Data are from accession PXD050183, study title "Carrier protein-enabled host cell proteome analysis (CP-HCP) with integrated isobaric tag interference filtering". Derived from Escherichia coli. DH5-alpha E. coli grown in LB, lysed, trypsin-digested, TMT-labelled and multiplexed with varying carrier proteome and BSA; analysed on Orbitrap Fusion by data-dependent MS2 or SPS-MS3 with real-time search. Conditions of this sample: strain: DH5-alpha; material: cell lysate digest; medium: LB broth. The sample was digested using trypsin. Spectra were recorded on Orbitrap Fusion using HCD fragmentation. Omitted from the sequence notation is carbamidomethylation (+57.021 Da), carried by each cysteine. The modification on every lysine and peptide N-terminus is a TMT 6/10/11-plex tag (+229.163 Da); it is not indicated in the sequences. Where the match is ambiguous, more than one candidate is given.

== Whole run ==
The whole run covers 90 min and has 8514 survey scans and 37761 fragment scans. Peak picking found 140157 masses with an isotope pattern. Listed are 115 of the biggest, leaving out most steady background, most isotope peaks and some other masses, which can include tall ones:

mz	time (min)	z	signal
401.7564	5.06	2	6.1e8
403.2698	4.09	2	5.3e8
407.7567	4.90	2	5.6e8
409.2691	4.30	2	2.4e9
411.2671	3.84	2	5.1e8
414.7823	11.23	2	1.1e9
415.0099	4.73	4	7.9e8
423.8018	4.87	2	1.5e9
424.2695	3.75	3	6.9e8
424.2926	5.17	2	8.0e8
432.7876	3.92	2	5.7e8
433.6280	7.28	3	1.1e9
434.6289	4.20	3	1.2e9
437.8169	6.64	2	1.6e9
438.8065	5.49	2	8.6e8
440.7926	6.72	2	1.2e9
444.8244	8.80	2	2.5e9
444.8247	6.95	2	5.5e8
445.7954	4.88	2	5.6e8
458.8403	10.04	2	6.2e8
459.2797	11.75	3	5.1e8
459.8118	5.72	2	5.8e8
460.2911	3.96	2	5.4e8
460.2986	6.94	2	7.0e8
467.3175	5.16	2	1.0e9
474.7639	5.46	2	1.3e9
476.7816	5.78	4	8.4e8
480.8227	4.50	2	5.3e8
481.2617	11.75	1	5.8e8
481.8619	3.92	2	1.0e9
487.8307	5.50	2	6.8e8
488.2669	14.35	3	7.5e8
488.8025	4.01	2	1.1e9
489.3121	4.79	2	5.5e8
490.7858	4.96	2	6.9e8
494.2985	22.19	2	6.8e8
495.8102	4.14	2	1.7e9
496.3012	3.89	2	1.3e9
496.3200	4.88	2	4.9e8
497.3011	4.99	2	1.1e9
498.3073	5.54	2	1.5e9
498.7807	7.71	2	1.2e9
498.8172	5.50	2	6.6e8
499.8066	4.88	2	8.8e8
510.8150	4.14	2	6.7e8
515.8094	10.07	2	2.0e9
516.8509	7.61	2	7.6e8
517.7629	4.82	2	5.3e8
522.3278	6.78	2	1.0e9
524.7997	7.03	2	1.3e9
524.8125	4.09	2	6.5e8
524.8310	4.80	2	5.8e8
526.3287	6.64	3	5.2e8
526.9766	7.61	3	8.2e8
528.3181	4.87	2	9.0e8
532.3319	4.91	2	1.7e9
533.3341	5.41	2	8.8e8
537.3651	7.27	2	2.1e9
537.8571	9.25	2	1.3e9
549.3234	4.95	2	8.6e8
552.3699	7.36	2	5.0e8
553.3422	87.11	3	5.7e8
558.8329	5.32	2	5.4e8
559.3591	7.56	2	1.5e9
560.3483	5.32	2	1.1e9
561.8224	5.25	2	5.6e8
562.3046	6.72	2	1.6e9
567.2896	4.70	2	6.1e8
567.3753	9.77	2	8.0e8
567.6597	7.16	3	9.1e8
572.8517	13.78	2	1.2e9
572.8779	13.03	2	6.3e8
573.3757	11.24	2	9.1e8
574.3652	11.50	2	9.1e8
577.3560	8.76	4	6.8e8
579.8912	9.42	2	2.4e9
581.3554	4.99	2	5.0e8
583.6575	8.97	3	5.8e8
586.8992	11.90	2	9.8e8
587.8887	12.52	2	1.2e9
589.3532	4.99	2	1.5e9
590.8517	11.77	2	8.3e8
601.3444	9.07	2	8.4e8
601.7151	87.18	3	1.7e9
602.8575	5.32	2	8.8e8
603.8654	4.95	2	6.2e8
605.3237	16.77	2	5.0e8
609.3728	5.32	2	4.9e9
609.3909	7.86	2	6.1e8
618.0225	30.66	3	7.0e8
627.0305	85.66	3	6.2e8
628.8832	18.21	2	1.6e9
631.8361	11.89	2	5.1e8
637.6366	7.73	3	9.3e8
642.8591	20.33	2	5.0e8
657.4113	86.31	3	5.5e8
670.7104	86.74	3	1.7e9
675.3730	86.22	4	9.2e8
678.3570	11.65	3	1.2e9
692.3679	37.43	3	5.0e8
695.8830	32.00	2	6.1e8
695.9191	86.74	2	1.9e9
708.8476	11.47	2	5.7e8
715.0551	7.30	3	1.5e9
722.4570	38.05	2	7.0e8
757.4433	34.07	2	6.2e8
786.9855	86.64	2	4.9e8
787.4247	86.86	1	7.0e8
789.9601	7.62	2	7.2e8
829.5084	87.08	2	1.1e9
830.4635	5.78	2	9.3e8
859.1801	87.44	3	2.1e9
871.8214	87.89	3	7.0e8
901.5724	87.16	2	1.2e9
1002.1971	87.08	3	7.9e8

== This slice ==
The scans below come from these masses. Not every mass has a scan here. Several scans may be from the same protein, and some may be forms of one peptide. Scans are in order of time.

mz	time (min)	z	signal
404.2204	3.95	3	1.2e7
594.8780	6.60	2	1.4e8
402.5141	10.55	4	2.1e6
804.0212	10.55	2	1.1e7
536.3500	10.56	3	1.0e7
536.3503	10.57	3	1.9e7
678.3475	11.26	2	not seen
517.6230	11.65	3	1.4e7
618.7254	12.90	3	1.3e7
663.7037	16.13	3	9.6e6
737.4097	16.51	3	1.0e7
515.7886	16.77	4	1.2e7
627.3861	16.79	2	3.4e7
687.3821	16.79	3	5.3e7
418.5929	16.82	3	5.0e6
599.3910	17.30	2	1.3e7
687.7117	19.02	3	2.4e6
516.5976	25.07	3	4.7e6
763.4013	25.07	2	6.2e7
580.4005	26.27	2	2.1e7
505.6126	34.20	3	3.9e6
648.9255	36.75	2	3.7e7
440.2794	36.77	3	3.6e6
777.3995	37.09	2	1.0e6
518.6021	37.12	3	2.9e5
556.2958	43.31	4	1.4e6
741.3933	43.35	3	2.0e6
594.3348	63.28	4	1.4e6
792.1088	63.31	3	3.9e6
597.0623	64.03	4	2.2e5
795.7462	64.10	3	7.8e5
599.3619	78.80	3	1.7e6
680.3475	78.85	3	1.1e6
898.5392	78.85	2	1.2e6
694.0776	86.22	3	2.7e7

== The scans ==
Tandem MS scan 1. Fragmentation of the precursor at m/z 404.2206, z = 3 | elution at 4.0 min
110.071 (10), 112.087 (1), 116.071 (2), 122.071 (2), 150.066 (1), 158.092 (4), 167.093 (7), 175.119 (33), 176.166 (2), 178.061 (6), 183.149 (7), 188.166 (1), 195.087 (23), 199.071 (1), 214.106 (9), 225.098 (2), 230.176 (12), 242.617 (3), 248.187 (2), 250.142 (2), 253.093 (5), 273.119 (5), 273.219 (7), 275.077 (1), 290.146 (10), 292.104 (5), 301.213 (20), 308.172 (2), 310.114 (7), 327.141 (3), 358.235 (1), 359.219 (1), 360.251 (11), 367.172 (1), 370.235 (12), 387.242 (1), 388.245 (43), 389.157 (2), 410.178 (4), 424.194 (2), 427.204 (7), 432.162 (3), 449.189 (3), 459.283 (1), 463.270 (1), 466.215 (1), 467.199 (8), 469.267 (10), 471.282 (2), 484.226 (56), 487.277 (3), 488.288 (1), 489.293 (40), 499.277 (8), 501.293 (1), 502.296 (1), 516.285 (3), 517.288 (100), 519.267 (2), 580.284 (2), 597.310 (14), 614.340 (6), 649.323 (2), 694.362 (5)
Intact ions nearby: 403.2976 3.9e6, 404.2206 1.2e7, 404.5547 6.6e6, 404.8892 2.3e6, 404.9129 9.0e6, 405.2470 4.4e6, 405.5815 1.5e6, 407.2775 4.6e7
Top candidate: ASEPIGHDR 0.99
From: Aconitate hydratase A (acnA, P25516)
Peak identities: {"110.071": "imm H", "112.087": "imm R-17", "158.092": "y1-17", "167.093": "int(GH-28)", "175.119": "y1", "195.087": "int(GH)", "214.106": "y3^2", "225.098": "int(HD-28)", "242.617": "y4^2", "253.093": "int(HD)", "273.119": "y2-17", "290.146": "y2", "308.172": "int(IGH)", "310.114": "int(GHD)", "410.178": "y3-17", "427.204": "y3", "466.215": "y4-18", "467.199": "y4-17", "484.226": "y4", "580.284": "y5-17", "597.310": "y5", "614.340": "b4", "694.362": "y6"}

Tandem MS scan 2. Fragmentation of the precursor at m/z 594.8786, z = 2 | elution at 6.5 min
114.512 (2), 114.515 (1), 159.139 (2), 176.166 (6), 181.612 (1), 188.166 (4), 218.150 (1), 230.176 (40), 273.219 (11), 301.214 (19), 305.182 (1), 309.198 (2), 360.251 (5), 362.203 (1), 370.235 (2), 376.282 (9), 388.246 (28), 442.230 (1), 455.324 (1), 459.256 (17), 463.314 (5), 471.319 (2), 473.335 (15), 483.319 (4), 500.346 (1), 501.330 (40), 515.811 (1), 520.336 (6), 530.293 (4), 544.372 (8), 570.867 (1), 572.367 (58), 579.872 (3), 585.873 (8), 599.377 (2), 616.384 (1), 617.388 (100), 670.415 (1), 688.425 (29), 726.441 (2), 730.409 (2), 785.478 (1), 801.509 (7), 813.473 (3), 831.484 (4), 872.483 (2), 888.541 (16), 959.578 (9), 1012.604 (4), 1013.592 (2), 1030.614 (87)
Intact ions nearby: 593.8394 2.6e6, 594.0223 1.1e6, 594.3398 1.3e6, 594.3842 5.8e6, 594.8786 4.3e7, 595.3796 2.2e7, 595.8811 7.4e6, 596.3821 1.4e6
Top candidate: ASLAPGSK 0.99
From: Aconitate hydratase A (acnA, P25516)
Peak identities: {"273.219": "a1", "301.214": "b1", "309.198": "y4^2", "360.251": "a2", "370.235": "b2-18", "376.282": "y1", "388.246": "b2", "463.314": "y2", "473.335": "a3", "483.319": "b3-18", "501.330": "b3", "520.336": "y3", "544.372": "a4", "572.367": "b4", "585.873": "precursor-18^2", "599.377": "y4-18", "617.388": "y4", "670.415": "y5-18", "688.425": "y5", "726.441": "b6", "785.478": "a7", "801.509": "y6", "813.473": "b7", "888.541": "y7"}

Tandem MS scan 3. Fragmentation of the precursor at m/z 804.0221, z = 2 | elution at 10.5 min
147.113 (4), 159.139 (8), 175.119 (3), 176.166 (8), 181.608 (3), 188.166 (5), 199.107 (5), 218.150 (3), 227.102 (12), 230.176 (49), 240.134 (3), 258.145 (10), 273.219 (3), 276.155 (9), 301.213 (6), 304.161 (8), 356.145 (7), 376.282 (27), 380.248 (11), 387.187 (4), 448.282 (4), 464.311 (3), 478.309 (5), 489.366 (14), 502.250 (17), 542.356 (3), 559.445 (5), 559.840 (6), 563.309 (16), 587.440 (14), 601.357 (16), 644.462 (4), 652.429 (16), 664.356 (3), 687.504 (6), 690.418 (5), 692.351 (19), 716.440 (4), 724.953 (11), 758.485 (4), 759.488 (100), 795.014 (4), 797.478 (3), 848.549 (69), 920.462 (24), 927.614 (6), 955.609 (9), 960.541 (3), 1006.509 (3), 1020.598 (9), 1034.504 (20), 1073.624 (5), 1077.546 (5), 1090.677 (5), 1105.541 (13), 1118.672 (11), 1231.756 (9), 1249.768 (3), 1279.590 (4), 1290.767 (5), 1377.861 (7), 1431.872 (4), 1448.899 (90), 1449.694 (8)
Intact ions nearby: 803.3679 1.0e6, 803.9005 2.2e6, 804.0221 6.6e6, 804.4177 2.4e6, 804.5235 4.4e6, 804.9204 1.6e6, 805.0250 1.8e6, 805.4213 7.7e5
Top candidate: KGDPVYLK 0.99
From: Aconitate hydratase A (acnA, P25516)
Peak identities: {"376.282": "y1", "478.309": "b5^2", "489.366": "y2", "559.445": "a1", "559.840": "b6^2", "587.440": "b1", "644.462": "b2", "652.429": "y3", "759.488": "b3", "795.014": "precursor-18^2", "848.549": "y5", "927.614": "a5", "955.609": "b5", "1020.598": "y7", "1090.677": "a6", "1118.672": "b6", "1231.756": "b7"}

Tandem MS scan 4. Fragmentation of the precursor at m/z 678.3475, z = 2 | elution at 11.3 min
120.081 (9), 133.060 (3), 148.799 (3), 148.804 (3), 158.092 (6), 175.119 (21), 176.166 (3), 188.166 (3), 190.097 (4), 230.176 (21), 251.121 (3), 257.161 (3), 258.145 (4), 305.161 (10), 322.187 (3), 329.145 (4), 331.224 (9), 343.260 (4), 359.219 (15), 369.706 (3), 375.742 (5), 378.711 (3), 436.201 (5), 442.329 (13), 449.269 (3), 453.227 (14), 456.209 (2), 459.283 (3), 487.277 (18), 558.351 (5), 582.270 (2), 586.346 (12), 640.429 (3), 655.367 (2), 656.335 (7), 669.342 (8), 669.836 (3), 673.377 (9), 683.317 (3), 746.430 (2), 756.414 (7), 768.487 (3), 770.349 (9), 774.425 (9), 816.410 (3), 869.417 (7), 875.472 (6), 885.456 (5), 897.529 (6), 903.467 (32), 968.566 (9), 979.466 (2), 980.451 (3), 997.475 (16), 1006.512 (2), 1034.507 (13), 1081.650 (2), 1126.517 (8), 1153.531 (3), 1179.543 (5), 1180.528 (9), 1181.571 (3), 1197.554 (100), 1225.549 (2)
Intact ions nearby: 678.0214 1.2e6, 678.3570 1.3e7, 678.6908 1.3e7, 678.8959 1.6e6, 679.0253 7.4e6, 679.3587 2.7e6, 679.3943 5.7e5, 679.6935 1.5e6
Top candidate: EQVSTEMFR 0.99
From: Aconitate hydratase A (acnA, P25516)
Peak identities: {"120.081": "imm F", "158.092": "y1-17", "175.119": "y1", "305.161": "y2-17", "322.187": "y2", "436.201": "y3-17", "453.227": "y3", "558.351": "a3", "582.270": "y4", "586.346": "b3", "655.367": "b4-18", "669.342": "precursor-18^2", "669.836": "precursor-17^2", "673.377": "b4", "683.317": "y5", "756.414": "b5-18", "770.349": "y6", "774.425": "b5", "869.417": "y7", "875.472": "a6", "885.456": "b6-18", "903.467": "b6", "979.466": "y8-18", "980.451": "y8-17", "997.475": "y8", "1006.512": "a7", "1034.507": "b7", "1181.571": "b8"}

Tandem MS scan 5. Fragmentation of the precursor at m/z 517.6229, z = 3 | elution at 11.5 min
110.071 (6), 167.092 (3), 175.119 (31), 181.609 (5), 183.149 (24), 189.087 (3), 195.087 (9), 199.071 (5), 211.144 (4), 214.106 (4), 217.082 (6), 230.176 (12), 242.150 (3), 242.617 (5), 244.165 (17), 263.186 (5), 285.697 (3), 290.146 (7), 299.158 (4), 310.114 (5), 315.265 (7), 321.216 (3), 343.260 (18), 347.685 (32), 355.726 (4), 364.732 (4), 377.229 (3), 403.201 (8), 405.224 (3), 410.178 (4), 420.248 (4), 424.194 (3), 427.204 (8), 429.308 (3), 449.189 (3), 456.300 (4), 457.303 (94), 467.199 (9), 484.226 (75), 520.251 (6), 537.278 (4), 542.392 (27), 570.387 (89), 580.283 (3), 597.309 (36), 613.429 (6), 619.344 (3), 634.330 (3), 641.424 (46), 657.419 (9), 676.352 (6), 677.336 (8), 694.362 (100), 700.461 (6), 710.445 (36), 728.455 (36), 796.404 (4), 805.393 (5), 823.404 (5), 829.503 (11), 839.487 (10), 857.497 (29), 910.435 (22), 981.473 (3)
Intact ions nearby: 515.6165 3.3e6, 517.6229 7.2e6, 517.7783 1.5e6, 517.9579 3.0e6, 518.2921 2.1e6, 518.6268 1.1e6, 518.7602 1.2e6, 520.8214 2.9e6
Compared with scan 1, this peptide measures about 340.21 Da heavier. The peaks in common include scan 1's y1, y2, y3, y3^2, y4, y4^2, y5 and y6.
Top candidate: INLASEPIGHDR 0.99
From: Aconitate hydratase A (acnA, P25516)
Peak identities: {"110.071": "imm H", "167.092": "int(GH-28)", "175.119": "y1", "183.149": "int(PI-28)", "189.087": "int(SE-28)", "195.087": "int(GH)", "199.071": "int(SE-18)", "211.144": "int(PI)", "214.106": "y3^2", "217.082": "int(SE)", "242.617": "y4^2", "290.146": "y2", "299.158": "y5^2", "310.114": "int(GHD)", "347.685": "y6^2", "403.201": "y7-18^2", "405.224": "int(PIGH)", "410.178": "y3-17", "427.204": "y3", "467.199": "y4-17", "484.226": "y4", "520.251": "int(PIGHD)", "580.283": "y5-17", "597.309": "y5", "641.424": "b4", "676.352": "y6-18", "677.336": "y6-17", "694.362": "y6", "710.445": "b5-18", "728.455": "b5", "805.393": "y7-18", "823.404": "y7", "829.503": "a6", "839.487": "b6-18", "857.497": "b6", "910.435": "y8", "981.473": "y9"}

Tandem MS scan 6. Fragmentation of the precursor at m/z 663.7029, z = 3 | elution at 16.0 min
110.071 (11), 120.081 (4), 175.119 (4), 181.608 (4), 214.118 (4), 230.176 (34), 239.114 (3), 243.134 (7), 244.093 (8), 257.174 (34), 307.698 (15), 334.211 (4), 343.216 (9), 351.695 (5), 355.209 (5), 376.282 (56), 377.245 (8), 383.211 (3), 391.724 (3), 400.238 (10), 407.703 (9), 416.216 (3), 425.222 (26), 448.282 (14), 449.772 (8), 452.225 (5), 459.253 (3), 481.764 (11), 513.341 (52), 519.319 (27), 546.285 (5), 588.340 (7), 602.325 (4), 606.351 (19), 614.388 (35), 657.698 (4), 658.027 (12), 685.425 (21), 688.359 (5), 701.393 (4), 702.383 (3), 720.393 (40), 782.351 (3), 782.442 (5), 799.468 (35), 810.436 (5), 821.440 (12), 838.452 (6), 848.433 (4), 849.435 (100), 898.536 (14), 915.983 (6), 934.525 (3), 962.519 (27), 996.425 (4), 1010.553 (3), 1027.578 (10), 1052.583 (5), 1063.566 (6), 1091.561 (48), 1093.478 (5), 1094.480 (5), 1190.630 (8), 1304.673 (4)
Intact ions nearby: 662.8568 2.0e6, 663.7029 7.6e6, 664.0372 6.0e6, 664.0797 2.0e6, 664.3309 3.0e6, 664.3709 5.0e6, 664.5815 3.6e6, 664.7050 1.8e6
Top candidate: FAASNELEVNATHK 0.99
From: Aconitate hydratase A (acnA, P25516)
Peak identities: {"110.071": "imm H", "120.081": "imm F", "214.118": "int(VN)", "239.114": "int(TH)", "243.134": "int(EL)", "244.093": "int(NE)", "257.174": "y2^2", "307.698": "y3^2", "334.211": "y4-18^2", "343.216": "y4^2", "376.282": "y1", "377.245": "b1", "391.724": "y5-17^2", "400.238": "y5^2", "448.282": "b2", "449.772": "y6^2", "513.341": "y2", "519.319": "b3", "588.340": "b4-18", "606.351": "b4", "614.388": "y3", "657.698": "precursor-18^3", "658.027": "precursor-17^3", "685.425": "y4", "702.383": "b5-18", "720.393": "b5", "782.442": "y5-17", "799.468": "y5", "821.440": "a6", "849.435": "b6", "898.536": "y6", "934.525": "a7", "962.519": "b7", "1010.553": "y7-17", "1027.578": "y7", "1063.566": "a8", "1091.561": "b8", "1190.630": "b9", "1304.673": "b10"}

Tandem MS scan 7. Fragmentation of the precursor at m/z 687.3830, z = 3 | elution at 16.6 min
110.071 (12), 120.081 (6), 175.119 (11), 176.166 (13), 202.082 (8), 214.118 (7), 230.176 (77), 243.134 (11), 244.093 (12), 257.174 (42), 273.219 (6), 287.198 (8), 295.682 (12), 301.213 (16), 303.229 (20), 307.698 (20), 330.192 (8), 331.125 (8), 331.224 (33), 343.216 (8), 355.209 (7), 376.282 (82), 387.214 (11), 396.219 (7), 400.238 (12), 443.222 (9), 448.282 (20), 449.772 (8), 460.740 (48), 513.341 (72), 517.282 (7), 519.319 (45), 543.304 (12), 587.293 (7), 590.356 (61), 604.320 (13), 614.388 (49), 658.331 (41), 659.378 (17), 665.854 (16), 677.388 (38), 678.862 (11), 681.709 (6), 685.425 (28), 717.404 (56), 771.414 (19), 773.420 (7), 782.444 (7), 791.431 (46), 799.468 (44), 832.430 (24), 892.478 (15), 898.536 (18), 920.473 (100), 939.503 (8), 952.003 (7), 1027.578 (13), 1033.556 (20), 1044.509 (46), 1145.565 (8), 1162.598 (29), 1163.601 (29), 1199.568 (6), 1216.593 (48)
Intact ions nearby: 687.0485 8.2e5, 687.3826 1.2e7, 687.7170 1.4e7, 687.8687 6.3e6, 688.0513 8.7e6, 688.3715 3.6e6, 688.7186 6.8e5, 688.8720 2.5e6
Relative to scan 6, the neutral mass is about 71.04 Da heavier. Recurring here: that scan's y3^2, y4, y4^2, y5, y5^2, y6, y6^2 and y7. Moved by the same mass: scan 6's b1 to 448.282 (b2 here), b2 to 519.319 (b3 here), b3 to 590.356 (b4 here), b4 to 677.388 (b5 here), b5 to 791.431 (b6 here).
Top candidate: AFAASNELEVNATHK 0.99
From: Aconitate hydratase A (acnA, P25516)
Peak identities: {"110.071": "imm H", "120.081": "imm F", "202.082": "int(SN)", "214.118": "int(VN)", "243.134": "int(EL)", "244.093": "int(NE)", "257.174": "y2^2", "273.219": "a1", "301.213": "b1", "307.698": "y3^2", "343.216": "y4^2", "376.282": "y1", "400.238": "y5^2", "448.282": "b2", "449.772": "y6^2", "513.341": "y2", "519.319": "b3", "590.356": "b4", "614.388": "y3", "659.378": "b5-18", "677.388": "b5", "681.709": "precursor-17^3", "685.425": "y4", "771.414": "y12^2", "773.420": "b6-18", "782.444": "y5-17", "791.431": "b6", "799.468": "y5", "892.478": "a7", "898.536": "y6", "920.473": "b7", "1027.578": "y7", "1033.556": "b8", "1145.565": "b9-17", "1162.598": "b9", "1163.601": "b9 iso1"}

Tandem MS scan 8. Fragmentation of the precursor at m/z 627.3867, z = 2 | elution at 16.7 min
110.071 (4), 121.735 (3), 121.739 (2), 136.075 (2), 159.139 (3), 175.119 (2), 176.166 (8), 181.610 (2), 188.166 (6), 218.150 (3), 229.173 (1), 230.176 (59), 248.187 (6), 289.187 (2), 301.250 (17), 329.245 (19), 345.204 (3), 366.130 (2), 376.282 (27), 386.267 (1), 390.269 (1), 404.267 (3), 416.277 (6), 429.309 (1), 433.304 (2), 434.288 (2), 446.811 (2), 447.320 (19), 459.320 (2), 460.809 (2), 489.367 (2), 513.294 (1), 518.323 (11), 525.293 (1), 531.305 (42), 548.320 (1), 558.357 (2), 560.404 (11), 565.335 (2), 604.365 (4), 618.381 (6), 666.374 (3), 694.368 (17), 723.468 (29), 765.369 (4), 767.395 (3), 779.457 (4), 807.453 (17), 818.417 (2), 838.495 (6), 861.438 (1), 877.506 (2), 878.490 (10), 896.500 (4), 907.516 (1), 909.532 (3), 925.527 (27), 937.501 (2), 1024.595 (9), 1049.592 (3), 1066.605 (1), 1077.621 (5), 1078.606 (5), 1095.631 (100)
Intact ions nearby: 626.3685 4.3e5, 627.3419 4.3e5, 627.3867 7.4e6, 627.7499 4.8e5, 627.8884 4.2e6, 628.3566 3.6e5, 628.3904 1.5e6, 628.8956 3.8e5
Top candidate: VSDYLAK 0.99
From: Aconitate hydratase A (acnA, P25516)
Peak identities: {"136.075": "imm Y", "301.250": "a1", "329.245": "b1", "376.282": "y1", "416.277": "b2", "429.309": "y2-18", "447.320": "y2", "513.294": "b3-18", "531.305": "b3", "560.404": "y3", "618.381": "precursor-18^2", "666.374": "a4", "694.368": "b4", "723.468": "y4", "779.457": "a5", "807.453": "b5", "838.495": "y5", "878.490": "b6", "907.516": "y6-18", "925.527": "y6"}

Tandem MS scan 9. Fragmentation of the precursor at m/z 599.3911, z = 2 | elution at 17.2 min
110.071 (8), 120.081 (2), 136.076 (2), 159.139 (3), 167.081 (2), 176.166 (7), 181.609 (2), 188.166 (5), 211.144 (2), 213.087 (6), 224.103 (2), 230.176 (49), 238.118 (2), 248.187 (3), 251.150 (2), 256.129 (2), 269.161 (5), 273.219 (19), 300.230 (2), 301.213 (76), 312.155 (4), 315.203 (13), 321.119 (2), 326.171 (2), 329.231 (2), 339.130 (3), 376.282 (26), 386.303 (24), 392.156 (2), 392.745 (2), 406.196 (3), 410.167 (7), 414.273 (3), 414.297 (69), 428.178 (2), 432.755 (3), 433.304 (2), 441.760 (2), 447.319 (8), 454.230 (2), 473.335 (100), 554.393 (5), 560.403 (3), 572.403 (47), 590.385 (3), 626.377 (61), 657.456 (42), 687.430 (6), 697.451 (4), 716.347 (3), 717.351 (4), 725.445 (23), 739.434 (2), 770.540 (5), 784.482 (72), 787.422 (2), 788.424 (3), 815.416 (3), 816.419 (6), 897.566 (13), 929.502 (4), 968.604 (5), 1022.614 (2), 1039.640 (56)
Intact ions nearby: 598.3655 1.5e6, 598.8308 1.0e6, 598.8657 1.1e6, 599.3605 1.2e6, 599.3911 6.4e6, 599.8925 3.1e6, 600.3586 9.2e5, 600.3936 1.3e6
Top candidate: ALPDVPK 0.99
From: Aconitate hydratase A (acnA, P25516)
Peak identities: {"213.087": "int(PD)", "273.219": "a1", "301.213": "b1", "376.282": "y1", "386.303": "a2", "392.745": "y5^2", "414.297": "b2", "473.335": "y2", "554.393": "y3-18", "572.403": "y3", "590.385": "precursor-18^2", "626.377": "b4", "687.430": "y4", "697.451": "a5", "725.445": "b5", "784.482": "y5", "897.566": "y6"}

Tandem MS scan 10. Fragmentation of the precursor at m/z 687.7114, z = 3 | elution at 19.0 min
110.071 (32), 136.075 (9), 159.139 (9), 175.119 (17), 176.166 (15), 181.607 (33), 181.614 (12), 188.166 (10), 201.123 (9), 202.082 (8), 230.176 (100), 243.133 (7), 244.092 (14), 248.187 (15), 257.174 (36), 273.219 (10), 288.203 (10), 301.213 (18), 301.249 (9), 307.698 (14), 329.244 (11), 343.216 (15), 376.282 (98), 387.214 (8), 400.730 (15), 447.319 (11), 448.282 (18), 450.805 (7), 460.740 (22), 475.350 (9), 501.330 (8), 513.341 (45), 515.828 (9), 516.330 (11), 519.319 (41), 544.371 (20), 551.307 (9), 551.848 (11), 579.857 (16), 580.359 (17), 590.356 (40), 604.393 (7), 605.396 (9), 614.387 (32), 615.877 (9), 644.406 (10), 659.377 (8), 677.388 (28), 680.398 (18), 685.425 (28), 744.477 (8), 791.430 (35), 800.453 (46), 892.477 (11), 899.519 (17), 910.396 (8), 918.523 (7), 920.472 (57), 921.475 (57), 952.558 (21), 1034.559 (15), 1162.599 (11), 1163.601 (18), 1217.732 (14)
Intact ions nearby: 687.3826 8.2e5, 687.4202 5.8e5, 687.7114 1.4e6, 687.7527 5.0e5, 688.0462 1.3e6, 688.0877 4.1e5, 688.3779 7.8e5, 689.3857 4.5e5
Relative to scan 7, this peptide measures about 0.99 Da heavier. Shared peaks include scan 7's b9, y1, y2, y2^2, y3, y3^2, y4 and y4^2. Shifted by that mass, divided by the ion's charge: that scan's y5 to 800.453, y5^2 to 400.730, y6 to 899.519.
Top candidate: AFAASNELEVN[+0.9840]ATHK 0.99
From: Aconitate hydratase A (acnA, P25516)
Peak identities: {"110.071": "imm H", "202.082": "int(SN)", "244.092": "int(NE)", "257.174": "y2^2", "273.219": "a1", "301.213": "b1", "307.698": "y3^2", "343.216": "y4^2", "376.282": "y1", "400.730": "y5^2", "448.282": "b2", "513.341": "y2", "519.319": "b3", "590.356": "b4", "614.387": "y3", "659.377": "b5-18", "677.388": "b5", "685.425": "y4", "791.430": "b6", "800.453": "y5", "892.477": "a7", "899.519": "y6", "920.472": "b7", "921.475": "b7 iso1", "1162.599": "b9"}

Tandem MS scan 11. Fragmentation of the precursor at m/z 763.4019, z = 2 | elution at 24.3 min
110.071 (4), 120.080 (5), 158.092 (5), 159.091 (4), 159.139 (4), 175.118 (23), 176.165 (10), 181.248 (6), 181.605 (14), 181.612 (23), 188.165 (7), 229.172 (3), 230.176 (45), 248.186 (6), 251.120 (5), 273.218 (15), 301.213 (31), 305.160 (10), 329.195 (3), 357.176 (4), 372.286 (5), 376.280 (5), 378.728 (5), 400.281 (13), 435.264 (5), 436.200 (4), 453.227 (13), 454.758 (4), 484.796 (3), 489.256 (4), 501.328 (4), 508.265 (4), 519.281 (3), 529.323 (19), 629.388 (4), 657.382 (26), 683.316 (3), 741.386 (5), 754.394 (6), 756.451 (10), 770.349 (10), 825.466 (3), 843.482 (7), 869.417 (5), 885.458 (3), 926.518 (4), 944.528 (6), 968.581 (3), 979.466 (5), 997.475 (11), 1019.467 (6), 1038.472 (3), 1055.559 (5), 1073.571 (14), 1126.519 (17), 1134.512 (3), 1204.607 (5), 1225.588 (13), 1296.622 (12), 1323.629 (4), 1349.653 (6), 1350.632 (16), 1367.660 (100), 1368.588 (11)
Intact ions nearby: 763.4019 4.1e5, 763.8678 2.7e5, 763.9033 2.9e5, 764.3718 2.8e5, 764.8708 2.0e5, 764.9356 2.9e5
Against scan 4, the neutral mass is about 170.11 Da heavier. The peaks in common include that scan's y1, y3, y5, y6, y7 and y8. Moved by the same mass: scan 4's b3 to 756.451 (b5 here), b4 to 843.482 (b6 here), b5 to 944.528 (b7 here), b6 to 1073.571 (b8 here), b7 to 1204.607 (b9 here).
Top candidate: AVEQVSTEMFR 0.99
From: Aconitate hydratase A (acnA, P25516)
Peak identities: {"120.080": "imm F", "158.092": "y1-17", "175.118": "y1", "301.213": "b1", "305.160": "y2-17", "357.176": "int(VEQ)", "372.286": "a2", "400.281": "b2", "436.200": "y3-17", "453.227": "y3", "501.328": "a3", "529.323": "b3", "657.382": "b4", "683.316": "y5", "754.394": "precursor-18^2", "756.451": "b5", "770.349": "y6", "825.466": "b6-18", "843.482": "b6", "869.417": "y7", "926.518": "b7-18", "944.528": "b7", "979.466": "y8-18", "997.475": "y8", "1055.559": "b8-18", "1073.571": "b8", "1126.519": "y9", "1204.607": "b9", "1225.588": "y10"}

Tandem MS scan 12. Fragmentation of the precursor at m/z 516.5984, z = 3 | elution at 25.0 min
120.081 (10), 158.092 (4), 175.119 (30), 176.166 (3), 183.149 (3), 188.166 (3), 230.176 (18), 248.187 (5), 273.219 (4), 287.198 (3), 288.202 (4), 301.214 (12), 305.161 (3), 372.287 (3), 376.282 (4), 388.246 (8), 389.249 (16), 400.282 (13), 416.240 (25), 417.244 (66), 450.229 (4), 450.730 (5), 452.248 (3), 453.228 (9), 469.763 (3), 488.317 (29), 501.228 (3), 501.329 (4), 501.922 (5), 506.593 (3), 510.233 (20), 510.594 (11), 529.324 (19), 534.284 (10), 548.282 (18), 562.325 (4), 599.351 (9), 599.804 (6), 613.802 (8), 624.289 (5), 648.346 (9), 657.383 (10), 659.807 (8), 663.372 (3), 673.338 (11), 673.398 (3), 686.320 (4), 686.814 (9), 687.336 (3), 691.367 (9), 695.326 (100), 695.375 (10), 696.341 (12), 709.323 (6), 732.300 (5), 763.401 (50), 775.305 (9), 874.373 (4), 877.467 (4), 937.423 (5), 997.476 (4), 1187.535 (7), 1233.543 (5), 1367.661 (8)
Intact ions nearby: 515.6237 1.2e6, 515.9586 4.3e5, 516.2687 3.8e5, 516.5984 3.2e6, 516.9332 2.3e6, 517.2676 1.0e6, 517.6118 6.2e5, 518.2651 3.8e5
Relative to scan 11, this peptide measures about 21.98 Da heavier. The peaks in common include that scan's b4, y1 and y3.
Top candidate: AVEQVSTEMFR with a sodium ion in place of a proton (+21.982 Da) (unlocalised) 0.90
From: Aconitate hydratase A (acnA, P25516)
Peak identities: {"120.081": "imm F", "158.092": "y1-17", "175.119": "y1", "305.161": "y2-17", "453.228": "y3", "501.228": "y8-18^2", "510.233": "y8^2", "510.594": "precursor-18^3", "624.289": "y10^2", "657.383": "b4", "775.305": "y6-17", "874.373": "y7-17"}

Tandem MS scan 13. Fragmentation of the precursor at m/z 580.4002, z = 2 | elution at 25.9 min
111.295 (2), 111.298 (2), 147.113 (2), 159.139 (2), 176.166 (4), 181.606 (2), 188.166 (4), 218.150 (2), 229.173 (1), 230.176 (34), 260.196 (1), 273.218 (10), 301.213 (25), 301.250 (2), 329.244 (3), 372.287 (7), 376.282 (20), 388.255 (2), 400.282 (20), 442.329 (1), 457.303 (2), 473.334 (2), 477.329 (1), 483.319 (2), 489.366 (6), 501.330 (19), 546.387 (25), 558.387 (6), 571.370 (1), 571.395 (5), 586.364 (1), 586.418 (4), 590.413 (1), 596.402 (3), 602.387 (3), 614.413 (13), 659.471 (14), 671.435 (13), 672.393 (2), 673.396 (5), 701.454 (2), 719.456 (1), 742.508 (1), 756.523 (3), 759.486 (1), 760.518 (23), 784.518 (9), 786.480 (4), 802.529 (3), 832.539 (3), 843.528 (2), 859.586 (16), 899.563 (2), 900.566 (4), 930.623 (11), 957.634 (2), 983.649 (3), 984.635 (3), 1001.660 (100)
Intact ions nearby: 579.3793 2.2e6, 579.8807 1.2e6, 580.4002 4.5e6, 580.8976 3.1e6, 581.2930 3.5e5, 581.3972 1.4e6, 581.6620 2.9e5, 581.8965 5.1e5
Top candidate: AVTLGLK 0.99
From: Aconitate hydratase A (acnA, P25516)
Peak identities: {"273.218": "a1", "301.213": "b1", "372.287": "a2", "376.282": "y1", "400.282": "b2", "473.334": "a3", "483.319": "b3-18", "489.366": "y2", "501.330": "b3", "546.387": "y3", "571.395": "precursor-18^2", "586.418": "a4", "596.402": "b4-18", "614.413": "b4", "659.471": "y4", "671.435": "b5", "742.508": "y5-18", "756.523": "a6", "760.518": "y5", "784.518": "b6", "859.586": "y6"}

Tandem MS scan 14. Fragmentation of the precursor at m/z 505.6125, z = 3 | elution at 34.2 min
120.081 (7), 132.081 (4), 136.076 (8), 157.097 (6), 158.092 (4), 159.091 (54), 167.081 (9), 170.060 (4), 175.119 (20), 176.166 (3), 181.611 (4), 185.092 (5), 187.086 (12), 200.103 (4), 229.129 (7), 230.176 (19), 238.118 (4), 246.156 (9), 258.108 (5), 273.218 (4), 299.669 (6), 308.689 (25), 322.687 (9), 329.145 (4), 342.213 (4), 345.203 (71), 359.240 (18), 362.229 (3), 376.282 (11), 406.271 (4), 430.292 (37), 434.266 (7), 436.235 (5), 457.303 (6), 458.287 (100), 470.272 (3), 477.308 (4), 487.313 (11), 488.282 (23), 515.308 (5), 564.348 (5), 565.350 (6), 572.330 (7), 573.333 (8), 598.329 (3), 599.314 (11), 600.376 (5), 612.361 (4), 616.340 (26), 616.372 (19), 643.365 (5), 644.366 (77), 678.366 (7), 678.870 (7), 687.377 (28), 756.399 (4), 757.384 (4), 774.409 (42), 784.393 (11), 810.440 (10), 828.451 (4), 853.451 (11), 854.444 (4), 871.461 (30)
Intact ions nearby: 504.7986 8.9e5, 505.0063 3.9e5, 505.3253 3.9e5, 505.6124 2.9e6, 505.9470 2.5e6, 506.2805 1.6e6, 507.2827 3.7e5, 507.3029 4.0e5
Top candidate: DIWPSAQEIAR 0.99
From: Aconitate hydratase A (acnA, P25516)
Peak identities: {"157.097": "int(PS-28)", "158.092": "y1-17", "159.091": "imm W", "167.081": "int(PS-18)", "175.119": "y1", "185.092": "int(PS)", "200.103": "int(AQ)", "229.129": "y2-17", "246.156": "y2", "258.108": "int(QE)", "299.669": "y5-18^2", "329.145": "int(AQE)", "342.213": "y3-17", "359.240": "y3", "436.235": "y8^2", "470.272": "y4-18", "488.282": "y4", "598.329": "y5-18", "599.314": "y5-17", "616.340": "y5", "644.366": "b3", "687.377": "y6", "756.399": "y7-18", "757.384": "y7-17", "774.409": "y7", "810.440": "b5-18", "828.451": "b5", "853.451": "y8-18", "854.444": "y8-17", "871.461": "y8"}

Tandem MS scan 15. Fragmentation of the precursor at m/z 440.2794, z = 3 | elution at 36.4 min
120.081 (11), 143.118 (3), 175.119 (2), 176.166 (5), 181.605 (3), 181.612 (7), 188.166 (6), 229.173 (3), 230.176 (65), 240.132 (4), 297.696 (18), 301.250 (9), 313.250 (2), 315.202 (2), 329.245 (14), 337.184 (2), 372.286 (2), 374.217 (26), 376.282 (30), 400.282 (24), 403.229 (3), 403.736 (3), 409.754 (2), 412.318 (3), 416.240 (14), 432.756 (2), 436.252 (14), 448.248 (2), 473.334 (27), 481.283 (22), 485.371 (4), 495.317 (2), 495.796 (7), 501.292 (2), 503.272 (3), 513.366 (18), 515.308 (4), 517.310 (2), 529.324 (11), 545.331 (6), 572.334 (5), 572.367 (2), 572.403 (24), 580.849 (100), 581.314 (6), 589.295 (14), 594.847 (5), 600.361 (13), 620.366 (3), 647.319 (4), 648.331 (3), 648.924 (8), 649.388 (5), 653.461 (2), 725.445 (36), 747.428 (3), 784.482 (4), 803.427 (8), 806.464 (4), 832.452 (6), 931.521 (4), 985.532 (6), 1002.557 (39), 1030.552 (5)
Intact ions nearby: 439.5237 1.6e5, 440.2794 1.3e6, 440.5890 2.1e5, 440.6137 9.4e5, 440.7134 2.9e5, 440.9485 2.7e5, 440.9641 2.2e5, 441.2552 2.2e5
Relative to scan 9, the neutral mass is about 121.05 Da heavier. Shared peaks include scan 9's y1, y2 and y3. Shifted by that mass: that scan's b4 to 747.428 (b5 here).
Top candidate: VALPDVPK plus a sodium ion in place of a proton (+21.982 Da), site not determined 0.90
From: Aconitate hydratase A (acnA, P25516)
Peak identities: {"301.250": "a1", "329.245": "b1", "372.286": "a2", "376.282": "y1", "400.282": "b2", "403.736": "y5^2", "473.334": "y2", "485.371": "a3", "495.796": "y7^2", "513.366": "b3", "572.403": "y3", "747.428": "b5", "806.464": "y5"}

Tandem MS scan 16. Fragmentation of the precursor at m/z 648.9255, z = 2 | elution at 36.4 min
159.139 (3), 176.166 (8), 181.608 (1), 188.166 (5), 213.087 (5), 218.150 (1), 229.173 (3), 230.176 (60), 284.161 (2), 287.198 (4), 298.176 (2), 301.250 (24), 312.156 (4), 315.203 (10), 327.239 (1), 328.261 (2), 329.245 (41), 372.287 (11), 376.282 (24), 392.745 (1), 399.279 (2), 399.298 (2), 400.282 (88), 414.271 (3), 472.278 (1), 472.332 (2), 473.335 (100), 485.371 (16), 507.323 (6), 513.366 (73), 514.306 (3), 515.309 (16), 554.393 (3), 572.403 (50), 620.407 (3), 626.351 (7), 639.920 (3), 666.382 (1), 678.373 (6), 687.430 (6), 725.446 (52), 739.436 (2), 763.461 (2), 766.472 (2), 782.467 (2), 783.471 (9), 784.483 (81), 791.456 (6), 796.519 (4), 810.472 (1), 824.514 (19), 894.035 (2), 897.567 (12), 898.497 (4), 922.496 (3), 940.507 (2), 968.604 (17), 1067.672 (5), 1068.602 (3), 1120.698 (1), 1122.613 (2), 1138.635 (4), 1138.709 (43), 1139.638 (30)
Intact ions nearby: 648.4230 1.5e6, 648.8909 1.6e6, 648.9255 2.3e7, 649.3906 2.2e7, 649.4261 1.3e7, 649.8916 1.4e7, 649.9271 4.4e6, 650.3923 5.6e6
Relative to scan 15, this peptide measures about 21.98 Da lighter. Shared peaks include that scan's b1, b2, b3, y1, y2 and y3. Moved by the same mass, divided by the ion's charge: scan 15's b5 to 725.446, y5 to 784.483, y5^2 to 392.745.
Top candidate: VALPDVPK 0.99
From: Aconitate hydratase A (acnA, P25516)
Peak identities: {"213.087": "int(PD)", "301.250": "a1", "312.156": "int(PDV)", "329.245": "b1", "372.287": "a2", "376.282": "y1", "392.745": "y5^2", "400.282": "b2", "473.335": "y2", "485.371": "a3", "513.366": "b3", "554.393": "y3-18", "572.403": "y3", "639.920": "precursor-18^2", "687.430": "y4", "725.446": "b5", "766.472": "y5-18", "784.483": "y5", "796.519": "a6", "824.514": "b6", "897.567": "y6", "968.604": "y7"}

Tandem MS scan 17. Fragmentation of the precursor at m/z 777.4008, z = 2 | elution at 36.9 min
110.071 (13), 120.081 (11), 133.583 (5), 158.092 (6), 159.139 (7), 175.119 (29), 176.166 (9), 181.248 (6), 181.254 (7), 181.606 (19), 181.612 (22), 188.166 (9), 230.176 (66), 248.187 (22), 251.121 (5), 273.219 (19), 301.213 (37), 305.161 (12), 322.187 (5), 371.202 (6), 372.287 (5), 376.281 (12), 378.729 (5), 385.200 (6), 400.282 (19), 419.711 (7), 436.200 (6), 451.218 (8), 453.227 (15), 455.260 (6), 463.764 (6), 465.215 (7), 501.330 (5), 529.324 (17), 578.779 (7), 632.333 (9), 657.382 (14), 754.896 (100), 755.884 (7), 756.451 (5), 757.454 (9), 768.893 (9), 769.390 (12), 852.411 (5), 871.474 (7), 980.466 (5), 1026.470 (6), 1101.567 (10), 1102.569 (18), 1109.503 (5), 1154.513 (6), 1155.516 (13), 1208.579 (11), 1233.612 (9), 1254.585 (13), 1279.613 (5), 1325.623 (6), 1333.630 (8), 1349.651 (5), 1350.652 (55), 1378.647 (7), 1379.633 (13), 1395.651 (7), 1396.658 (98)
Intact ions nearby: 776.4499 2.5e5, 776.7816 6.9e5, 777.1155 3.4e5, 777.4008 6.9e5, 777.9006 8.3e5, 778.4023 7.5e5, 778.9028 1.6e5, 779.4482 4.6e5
Against scan 11, this peptide measures about 28.00 Da heavier. Recurring here: that scan's b2, b3, b4, b5, y1 and y3. Shifted by that mass: scan 11's b6 to 871.474, b8 to 1101.567, y9 to 1154.513.
Top candidate: AVEQVS[+27.9949]TEMFR 0.85; alternatively AVEQVST[+27.9949]EMFR 0.05
From: Aconitate hydratase A (acnA, P25516)
Peak identities for the first candidate: {"120.081": "imm F", "158.092": "y1-17", "175.119": "y1", "305.161": "y2-17", "322.187": "y2", "372.287": "a2", "400.282": "b2", "436.200": "y3-17", "453.227": "y3", "501.330": "a3", "529.324": "b3", "657.382": "b4", "756.451": "b5", "768.893": "precursor-17^2", "769.390": "precursor-17^2 iso1", "871.474": "b6", "1101.567": "b8", "1154.513": "y9"}

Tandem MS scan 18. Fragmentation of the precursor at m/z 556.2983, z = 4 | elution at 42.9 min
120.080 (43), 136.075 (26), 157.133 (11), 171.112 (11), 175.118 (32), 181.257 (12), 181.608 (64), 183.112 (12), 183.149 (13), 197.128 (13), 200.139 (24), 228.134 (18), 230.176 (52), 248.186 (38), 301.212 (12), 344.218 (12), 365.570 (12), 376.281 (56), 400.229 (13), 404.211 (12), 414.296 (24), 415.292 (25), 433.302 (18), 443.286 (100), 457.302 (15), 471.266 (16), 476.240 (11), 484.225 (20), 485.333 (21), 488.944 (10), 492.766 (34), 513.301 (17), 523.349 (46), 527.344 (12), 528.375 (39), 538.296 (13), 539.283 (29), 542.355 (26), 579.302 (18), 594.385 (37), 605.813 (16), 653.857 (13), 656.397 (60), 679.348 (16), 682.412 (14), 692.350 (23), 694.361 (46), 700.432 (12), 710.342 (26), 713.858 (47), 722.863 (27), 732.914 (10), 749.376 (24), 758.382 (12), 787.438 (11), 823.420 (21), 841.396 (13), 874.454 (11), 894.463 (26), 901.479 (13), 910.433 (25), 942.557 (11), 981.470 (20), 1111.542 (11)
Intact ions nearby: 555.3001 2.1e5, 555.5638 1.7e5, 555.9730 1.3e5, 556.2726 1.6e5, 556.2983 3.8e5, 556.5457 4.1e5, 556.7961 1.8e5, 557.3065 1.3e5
Compared with scan 5, the neutral mass is about 671.32 Da heavier. The peaks in common include that scan's y1, y4, y6, y7, y8 and y9.
Top candidate: ALAGNMNINLASEPIGHDR 0.99
From: Aconitate hydratase A (acnA, P25516)
Peak identities: {"175.118": "y1", "301.212": "b1", "414.296": "b2", "484.225": "y4", "485.333": "b3", "539.283": "y10-17^2", "542.355": "b4", "579.302": "y5-18", "656.397": "b5", "694.361": "y6", "787.438": "b6", "823.420": "y7", "901.479": "b7", "910.433": "y8", "981.470": "y9"}

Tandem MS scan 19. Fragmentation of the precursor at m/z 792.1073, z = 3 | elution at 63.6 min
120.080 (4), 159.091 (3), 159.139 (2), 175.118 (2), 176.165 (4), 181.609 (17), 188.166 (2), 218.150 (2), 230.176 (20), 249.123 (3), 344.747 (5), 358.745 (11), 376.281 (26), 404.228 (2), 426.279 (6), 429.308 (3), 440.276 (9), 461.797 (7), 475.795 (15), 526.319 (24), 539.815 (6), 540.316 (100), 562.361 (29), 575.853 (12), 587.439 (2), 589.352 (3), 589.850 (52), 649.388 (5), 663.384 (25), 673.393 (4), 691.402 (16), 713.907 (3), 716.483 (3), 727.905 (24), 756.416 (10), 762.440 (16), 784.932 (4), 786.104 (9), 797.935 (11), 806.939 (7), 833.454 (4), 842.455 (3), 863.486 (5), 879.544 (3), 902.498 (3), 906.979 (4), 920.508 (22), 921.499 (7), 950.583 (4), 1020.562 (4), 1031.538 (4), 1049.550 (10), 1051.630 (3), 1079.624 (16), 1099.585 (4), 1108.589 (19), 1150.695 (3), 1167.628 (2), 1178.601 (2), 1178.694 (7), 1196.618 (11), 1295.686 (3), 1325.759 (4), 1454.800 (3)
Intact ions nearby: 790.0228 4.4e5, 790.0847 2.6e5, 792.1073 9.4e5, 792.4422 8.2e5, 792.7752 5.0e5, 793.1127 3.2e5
Top candidate: KEYAEVFEGTAEWK 0.99
From: Aconitate hydratase A (acnA, P25516)
Peak identities: {"120.080": "imm F", "159.091": "imm W", "358.745": "b2^2", "376.281": "y1", "440.276": "b3^2", "475.795": "b4^2", "540.316": "b5^2", "562.361": "y2", "587.439": "b1", "589.850": "b6^2", "663.384": "b7^2", "673.393": "y3-18", "691.402": "y3", "716.483": "b2", "727.905": "b8^2", "756.416": "b9^2", "762.440": "y4", "786.104": "precursor-18^3", "797.935": "b10-18^2", "806.939": "b10^2", "833.454": "b11-18^2", "842.455": "b11^2", "863.486": "y5", "879.544": "b3", "902.498": "y6-18", "906.979": "b12^2", "920.508": "y6", "950.583": "b4", "1031.538": "y7-18", "1049.550": "y7", "1051.630": "a5", "1079.624": "b5", "1150.695": "a6", "1178.601": "y8-18", "1178.694": "b6", "1196.618": "y8", "1295.686": "y9", "1325.759": "b7", "1454.800": "b8"}

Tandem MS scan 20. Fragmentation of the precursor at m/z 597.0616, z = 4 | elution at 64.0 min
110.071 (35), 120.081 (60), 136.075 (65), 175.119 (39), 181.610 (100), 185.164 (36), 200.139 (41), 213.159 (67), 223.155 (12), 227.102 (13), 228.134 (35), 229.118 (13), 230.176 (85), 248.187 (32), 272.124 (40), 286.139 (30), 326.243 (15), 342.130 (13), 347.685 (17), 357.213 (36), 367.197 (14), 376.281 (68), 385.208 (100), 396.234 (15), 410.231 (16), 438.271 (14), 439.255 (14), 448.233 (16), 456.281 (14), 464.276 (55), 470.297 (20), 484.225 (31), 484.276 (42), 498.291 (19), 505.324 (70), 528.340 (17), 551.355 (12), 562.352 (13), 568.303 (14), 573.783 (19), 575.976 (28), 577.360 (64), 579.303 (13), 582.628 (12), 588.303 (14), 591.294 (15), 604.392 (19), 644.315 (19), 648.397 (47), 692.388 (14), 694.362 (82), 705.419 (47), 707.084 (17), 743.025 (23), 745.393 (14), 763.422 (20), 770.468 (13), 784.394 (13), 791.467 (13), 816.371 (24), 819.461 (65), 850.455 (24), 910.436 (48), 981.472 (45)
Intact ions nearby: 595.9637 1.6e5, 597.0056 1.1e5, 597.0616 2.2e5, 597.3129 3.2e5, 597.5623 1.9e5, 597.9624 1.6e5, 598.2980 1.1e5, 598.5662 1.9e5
Relative to scan 18, this peptide measures about 163.05 Da heavier. Shared peaks include that scan's y1, y4, y6, y8 and y9. Moved by the same mass: scan 18's b1 to 464.276 (b2 here), b2 to 577.360 (b3 here), b3 to 648.397 (b4 here), b4 to 705.419 (b5 here), b5 to 819.461 (b6 here).
Top candidate: YALAGNMNINLASEPIGHDR 0.99
From: Aconitate hydratase A (acnA, P25516)
Peak identities: {"110.071": "imm H", "136.075": "imm Y", "175.119": "y1", "347.685": "y6^2", "464.276": "b2", "484.225": "y4", "577.360": "b3", "579.303": "y5-18", "648.397": "b4", "694.362": "y6", "705.419": "b5", "819.461": "b6", "910.436": "y8", "981.472": "y9"}

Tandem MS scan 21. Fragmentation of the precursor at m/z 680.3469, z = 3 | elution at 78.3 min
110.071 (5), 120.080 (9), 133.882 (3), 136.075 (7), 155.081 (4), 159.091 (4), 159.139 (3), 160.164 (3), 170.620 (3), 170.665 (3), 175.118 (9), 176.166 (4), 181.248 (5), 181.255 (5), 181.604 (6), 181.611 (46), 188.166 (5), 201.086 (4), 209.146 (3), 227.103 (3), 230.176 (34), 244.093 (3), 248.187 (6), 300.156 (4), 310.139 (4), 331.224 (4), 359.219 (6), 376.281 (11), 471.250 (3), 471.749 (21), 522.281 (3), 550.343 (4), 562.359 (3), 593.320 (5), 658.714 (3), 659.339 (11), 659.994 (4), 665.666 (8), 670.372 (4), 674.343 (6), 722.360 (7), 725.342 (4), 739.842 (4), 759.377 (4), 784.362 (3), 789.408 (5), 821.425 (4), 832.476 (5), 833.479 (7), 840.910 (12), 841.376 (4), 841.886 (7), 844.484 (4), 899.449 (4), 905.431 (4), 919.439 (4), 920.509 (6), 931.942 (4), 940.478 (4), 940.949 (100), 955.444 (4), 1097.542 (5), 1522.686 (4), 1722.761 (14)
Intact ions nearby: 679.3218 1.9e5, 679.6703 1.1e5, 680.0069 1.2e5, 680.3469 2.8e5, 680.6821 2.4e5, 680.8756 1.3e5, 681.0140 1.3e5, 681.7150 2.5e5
Top candidate: EYAEVFEGTAEWK with a sodium ion in place of a proton (+21.982 Da); the site is not settled 0.90
From: Aconitate hydratase A (acnA, P25516)
Peak identities: {"120.080": "imm F", "136.075": "imm Y", "159.091": "imm W", "300.156": "int(AEV)", "331.224": "a1", "359.219": "b1", "376.281": "y1", "471.749": "y6^2", "522.281": "b2", "562.359": "y2", "593.320": "b3", "659.339": "y9^2", "674.343": "precursor-18^3", "722.360": "b4", "759.377": "y11^2", "821.425": "b5", "840.910": "y12^2", "1097.542": "b7"}

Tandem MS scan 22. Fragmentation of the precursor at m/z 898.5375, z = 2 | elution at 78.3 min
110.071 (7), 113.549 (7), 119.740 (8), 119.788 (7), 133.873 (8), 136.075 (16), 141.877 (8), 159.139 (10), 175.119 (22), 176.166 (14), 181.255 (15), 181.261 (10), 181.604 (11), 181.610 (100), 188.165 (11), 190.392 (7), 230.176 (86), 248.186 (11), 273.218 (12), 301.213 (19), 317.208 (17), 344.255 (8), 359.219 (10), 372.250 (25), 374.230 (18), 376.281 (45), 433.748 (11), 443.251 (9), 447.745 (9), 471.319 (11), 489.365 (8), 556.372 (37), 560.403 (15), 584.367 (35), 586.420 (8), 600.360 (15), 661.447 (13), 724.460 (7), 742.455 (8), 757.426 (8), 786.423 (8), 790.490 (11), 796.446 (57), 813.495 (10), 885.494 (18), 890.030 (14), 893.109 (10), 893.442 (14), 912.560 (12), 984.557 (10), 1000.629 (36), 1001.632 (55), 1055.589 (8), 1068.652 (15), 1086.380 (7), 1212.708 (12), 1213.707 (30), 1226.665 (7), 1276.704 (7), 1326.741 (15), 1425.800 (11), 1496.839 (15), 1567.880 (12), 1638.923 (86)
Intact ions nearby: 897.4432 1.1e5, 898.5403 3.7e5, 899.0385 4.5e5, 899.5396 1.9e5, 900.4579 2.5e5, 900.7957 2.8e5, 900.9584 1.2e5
Top candidate: SGPLPDPIETAIK 0.99
From: Aconitate hydratase A (acnA, P25516)
Peak identities: {"317.208": "b1", "374.230": "b2", "376.281": "y1", "489.365": "y2", "556.372": "a4", "560.403": "y3", "584.367": "b4", "661.447": "y4", "790.490": "y5", "796.446": "b6", "890.030": "precursor-17^2", "1000.629": "y7", "1212.708": "y9"}

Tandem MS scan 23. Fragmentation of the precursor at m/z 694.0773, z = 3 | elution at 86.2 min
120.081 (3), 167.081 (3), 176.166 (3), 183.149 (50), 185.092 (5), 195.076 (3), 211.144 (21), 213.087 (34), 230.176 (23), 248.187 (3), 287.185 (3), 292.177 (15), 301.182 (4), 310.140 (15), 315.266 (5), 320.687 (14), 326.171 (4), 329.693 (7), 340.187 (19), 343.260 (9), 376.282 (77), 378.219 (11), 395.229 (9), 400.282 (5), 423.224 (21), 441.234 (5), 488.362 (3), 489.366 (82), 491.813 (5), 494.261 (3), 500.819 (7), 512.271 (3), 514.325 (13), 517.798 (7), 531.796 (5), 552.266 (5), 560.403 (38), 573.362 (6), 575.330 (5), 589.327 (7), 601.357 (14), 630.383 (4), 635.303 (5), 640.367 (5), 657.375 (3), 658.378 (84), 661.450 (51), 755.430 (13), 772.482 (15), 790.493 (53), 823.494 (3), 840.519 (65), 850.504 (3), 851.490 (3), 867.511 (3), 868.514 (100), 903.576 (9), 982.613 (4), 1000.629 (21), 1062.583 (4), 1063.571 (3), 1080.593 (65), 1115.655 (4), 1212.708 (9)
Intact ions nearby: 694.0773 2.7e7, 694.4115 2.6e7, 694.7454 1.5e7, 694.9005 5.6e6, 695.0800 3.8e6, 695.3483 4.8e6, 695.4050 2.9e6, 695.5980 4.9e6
Compared with scan 22, this peptide measures about 284.15 Da heavier. Recurring here: scan 22's y1, y2, y3, y4, y5, y7 and y9. Shifted by that mass: scan 22's b1 to 601.357 (b4 here), b2 to 658.378 (b5 here), b4 to 868.514 (b7 here), b6 to 1080.593 (b9 here).
Top candidate: IGNSGPLPDPIETAIK 0.99
From: Aconitate hydratase A (acnA, P25516)
Peak identities: {"183.149": "int(PL-28)", "185.092": "int(PD-28)", "211.144": "int(PL)", "213.087": "int(PD)", "310.140": "int(PDP)", "315.266": "a1", "326.171": "int(LPD)", "340.187": "int(PIE)", "343.260": "b1", "376.282": "y1", "400.282": "b2", "441.234": "int(PIET)", "489.366": "y2", "491.813": "y7-18^2", "500.819": "y7^2", "514.325": "b3", "560.403": "y3", "573.362": "a4", "601.357": "b4", "630.383": "a5", "640.367": "b5-18", "658.378": "b5", "661.450": "y4", "755.430": "b6", "772.482": "y5-18", "790.493": "y5", "840.519": "a7", "850.504": "b7-18", "851.490": "b7-17", "868.514": "b7", "903.576": "y6", "982.613": "y7-18", "1000.629": "y7", "1062.583": "b9-18", "1063.571": "b9-17", "1080.593": "b9", "1115.655": "y8", "1212.708": "y9"}

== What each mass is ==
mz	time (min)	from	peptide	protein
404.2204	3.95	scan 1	ASEPIGHDR	acnA
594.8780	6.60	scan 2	ASLAPGSK	acnA
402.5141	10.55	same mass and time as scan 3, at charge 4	KGDPVYLK	acnA
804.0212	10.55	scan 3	KGDPVYLK	acnA
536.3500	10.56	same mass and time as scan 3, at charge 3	KGDPVYLK	acnA
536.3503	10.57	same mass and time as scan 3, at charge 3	KGDPVYLK	acnA
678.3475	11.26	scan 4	EQVSTEMFR	acnA
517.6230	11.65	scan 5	INLASEPIGHDR	acnA
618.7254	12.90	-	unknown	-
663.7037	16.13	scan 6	FAASNELEVNATHK	acnA
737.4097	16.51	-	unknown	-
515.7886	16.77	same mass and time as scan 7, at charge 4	AFAASNELEVNATHK	acnA
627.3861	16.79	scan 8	VSDYLAK	acnA
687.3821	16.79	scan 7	AFAASNELEVNATHK	acnA
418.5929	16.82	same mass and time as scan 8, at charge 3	VSDYLAK	acnA
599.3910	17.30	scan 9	ALPDVPK	acnA
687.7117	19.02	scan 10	AFAASNELEVN[+0.9840]ATHK	acnA
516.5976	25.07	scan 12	AVEQVSTEMFR + a sodium ion in place of a proton (+21.982 Da) (site open)	acnA
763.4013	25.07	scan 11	AVEQVSTEMFR	acnA
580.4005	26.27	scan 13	AVTLGLK	acnA
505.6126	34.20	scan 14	DIWPSAQEIAR	acnA
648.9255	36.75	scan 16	VALPDVPK	acnA
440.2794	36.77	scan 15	VALPDVPK and a sodium ion in place of a proton (+21.982 Da), position not fixed by the fragments	acnA
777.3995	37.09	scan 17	AVEQVS[+27.9949]TEMFR (site uncertain)	acnA
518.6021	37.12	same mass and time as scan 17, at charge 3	AVEQVS[+27.9949]TEMFR (site uncertain)	acnA
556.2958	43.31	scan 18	ALAGNMNINLASEPIGHDR	acnA
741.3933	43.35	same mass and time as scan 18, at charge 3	ALAGNMNINLASEPIGHDR	acnA
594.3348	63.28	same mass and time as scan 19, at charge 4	KEYAEVFEGTAEWK	acnA
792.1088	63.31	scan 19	KEYAEVFEGTAEWK	acnA
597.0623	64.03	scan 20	YALAGNMNINLASEPIGHDR	acnA
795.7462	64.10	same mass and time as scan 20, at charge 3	YALAGNMNINLASEPIGHDR	acnA
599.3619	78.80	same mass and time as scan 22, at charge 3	SGPLPDPIETAIK	acnA
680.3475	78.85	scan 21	EYAEVFEGTAEWK plus a sodium ion in place of a proton (+21.982 Da), site not determined	acnA
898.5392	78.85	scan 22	SGPLPDPIETAIK	acnA
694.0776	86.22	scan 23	IGNSGPLPDPIETAIK	acnA

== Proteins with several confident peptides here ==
- Scans 1, 2, 3, 4, 5, 6, 7, 8, 9, 10, 11, 12, 13, 14, 15, 16, 17, 18, 19, 20, 21, 22 and 23: 19 peptides of Aconitate hydratase A (acnA, P25516). These scans cover residues 384-406, 454-460, 467-474, 476-482, 505-520 and 558-621 of its 891 residues.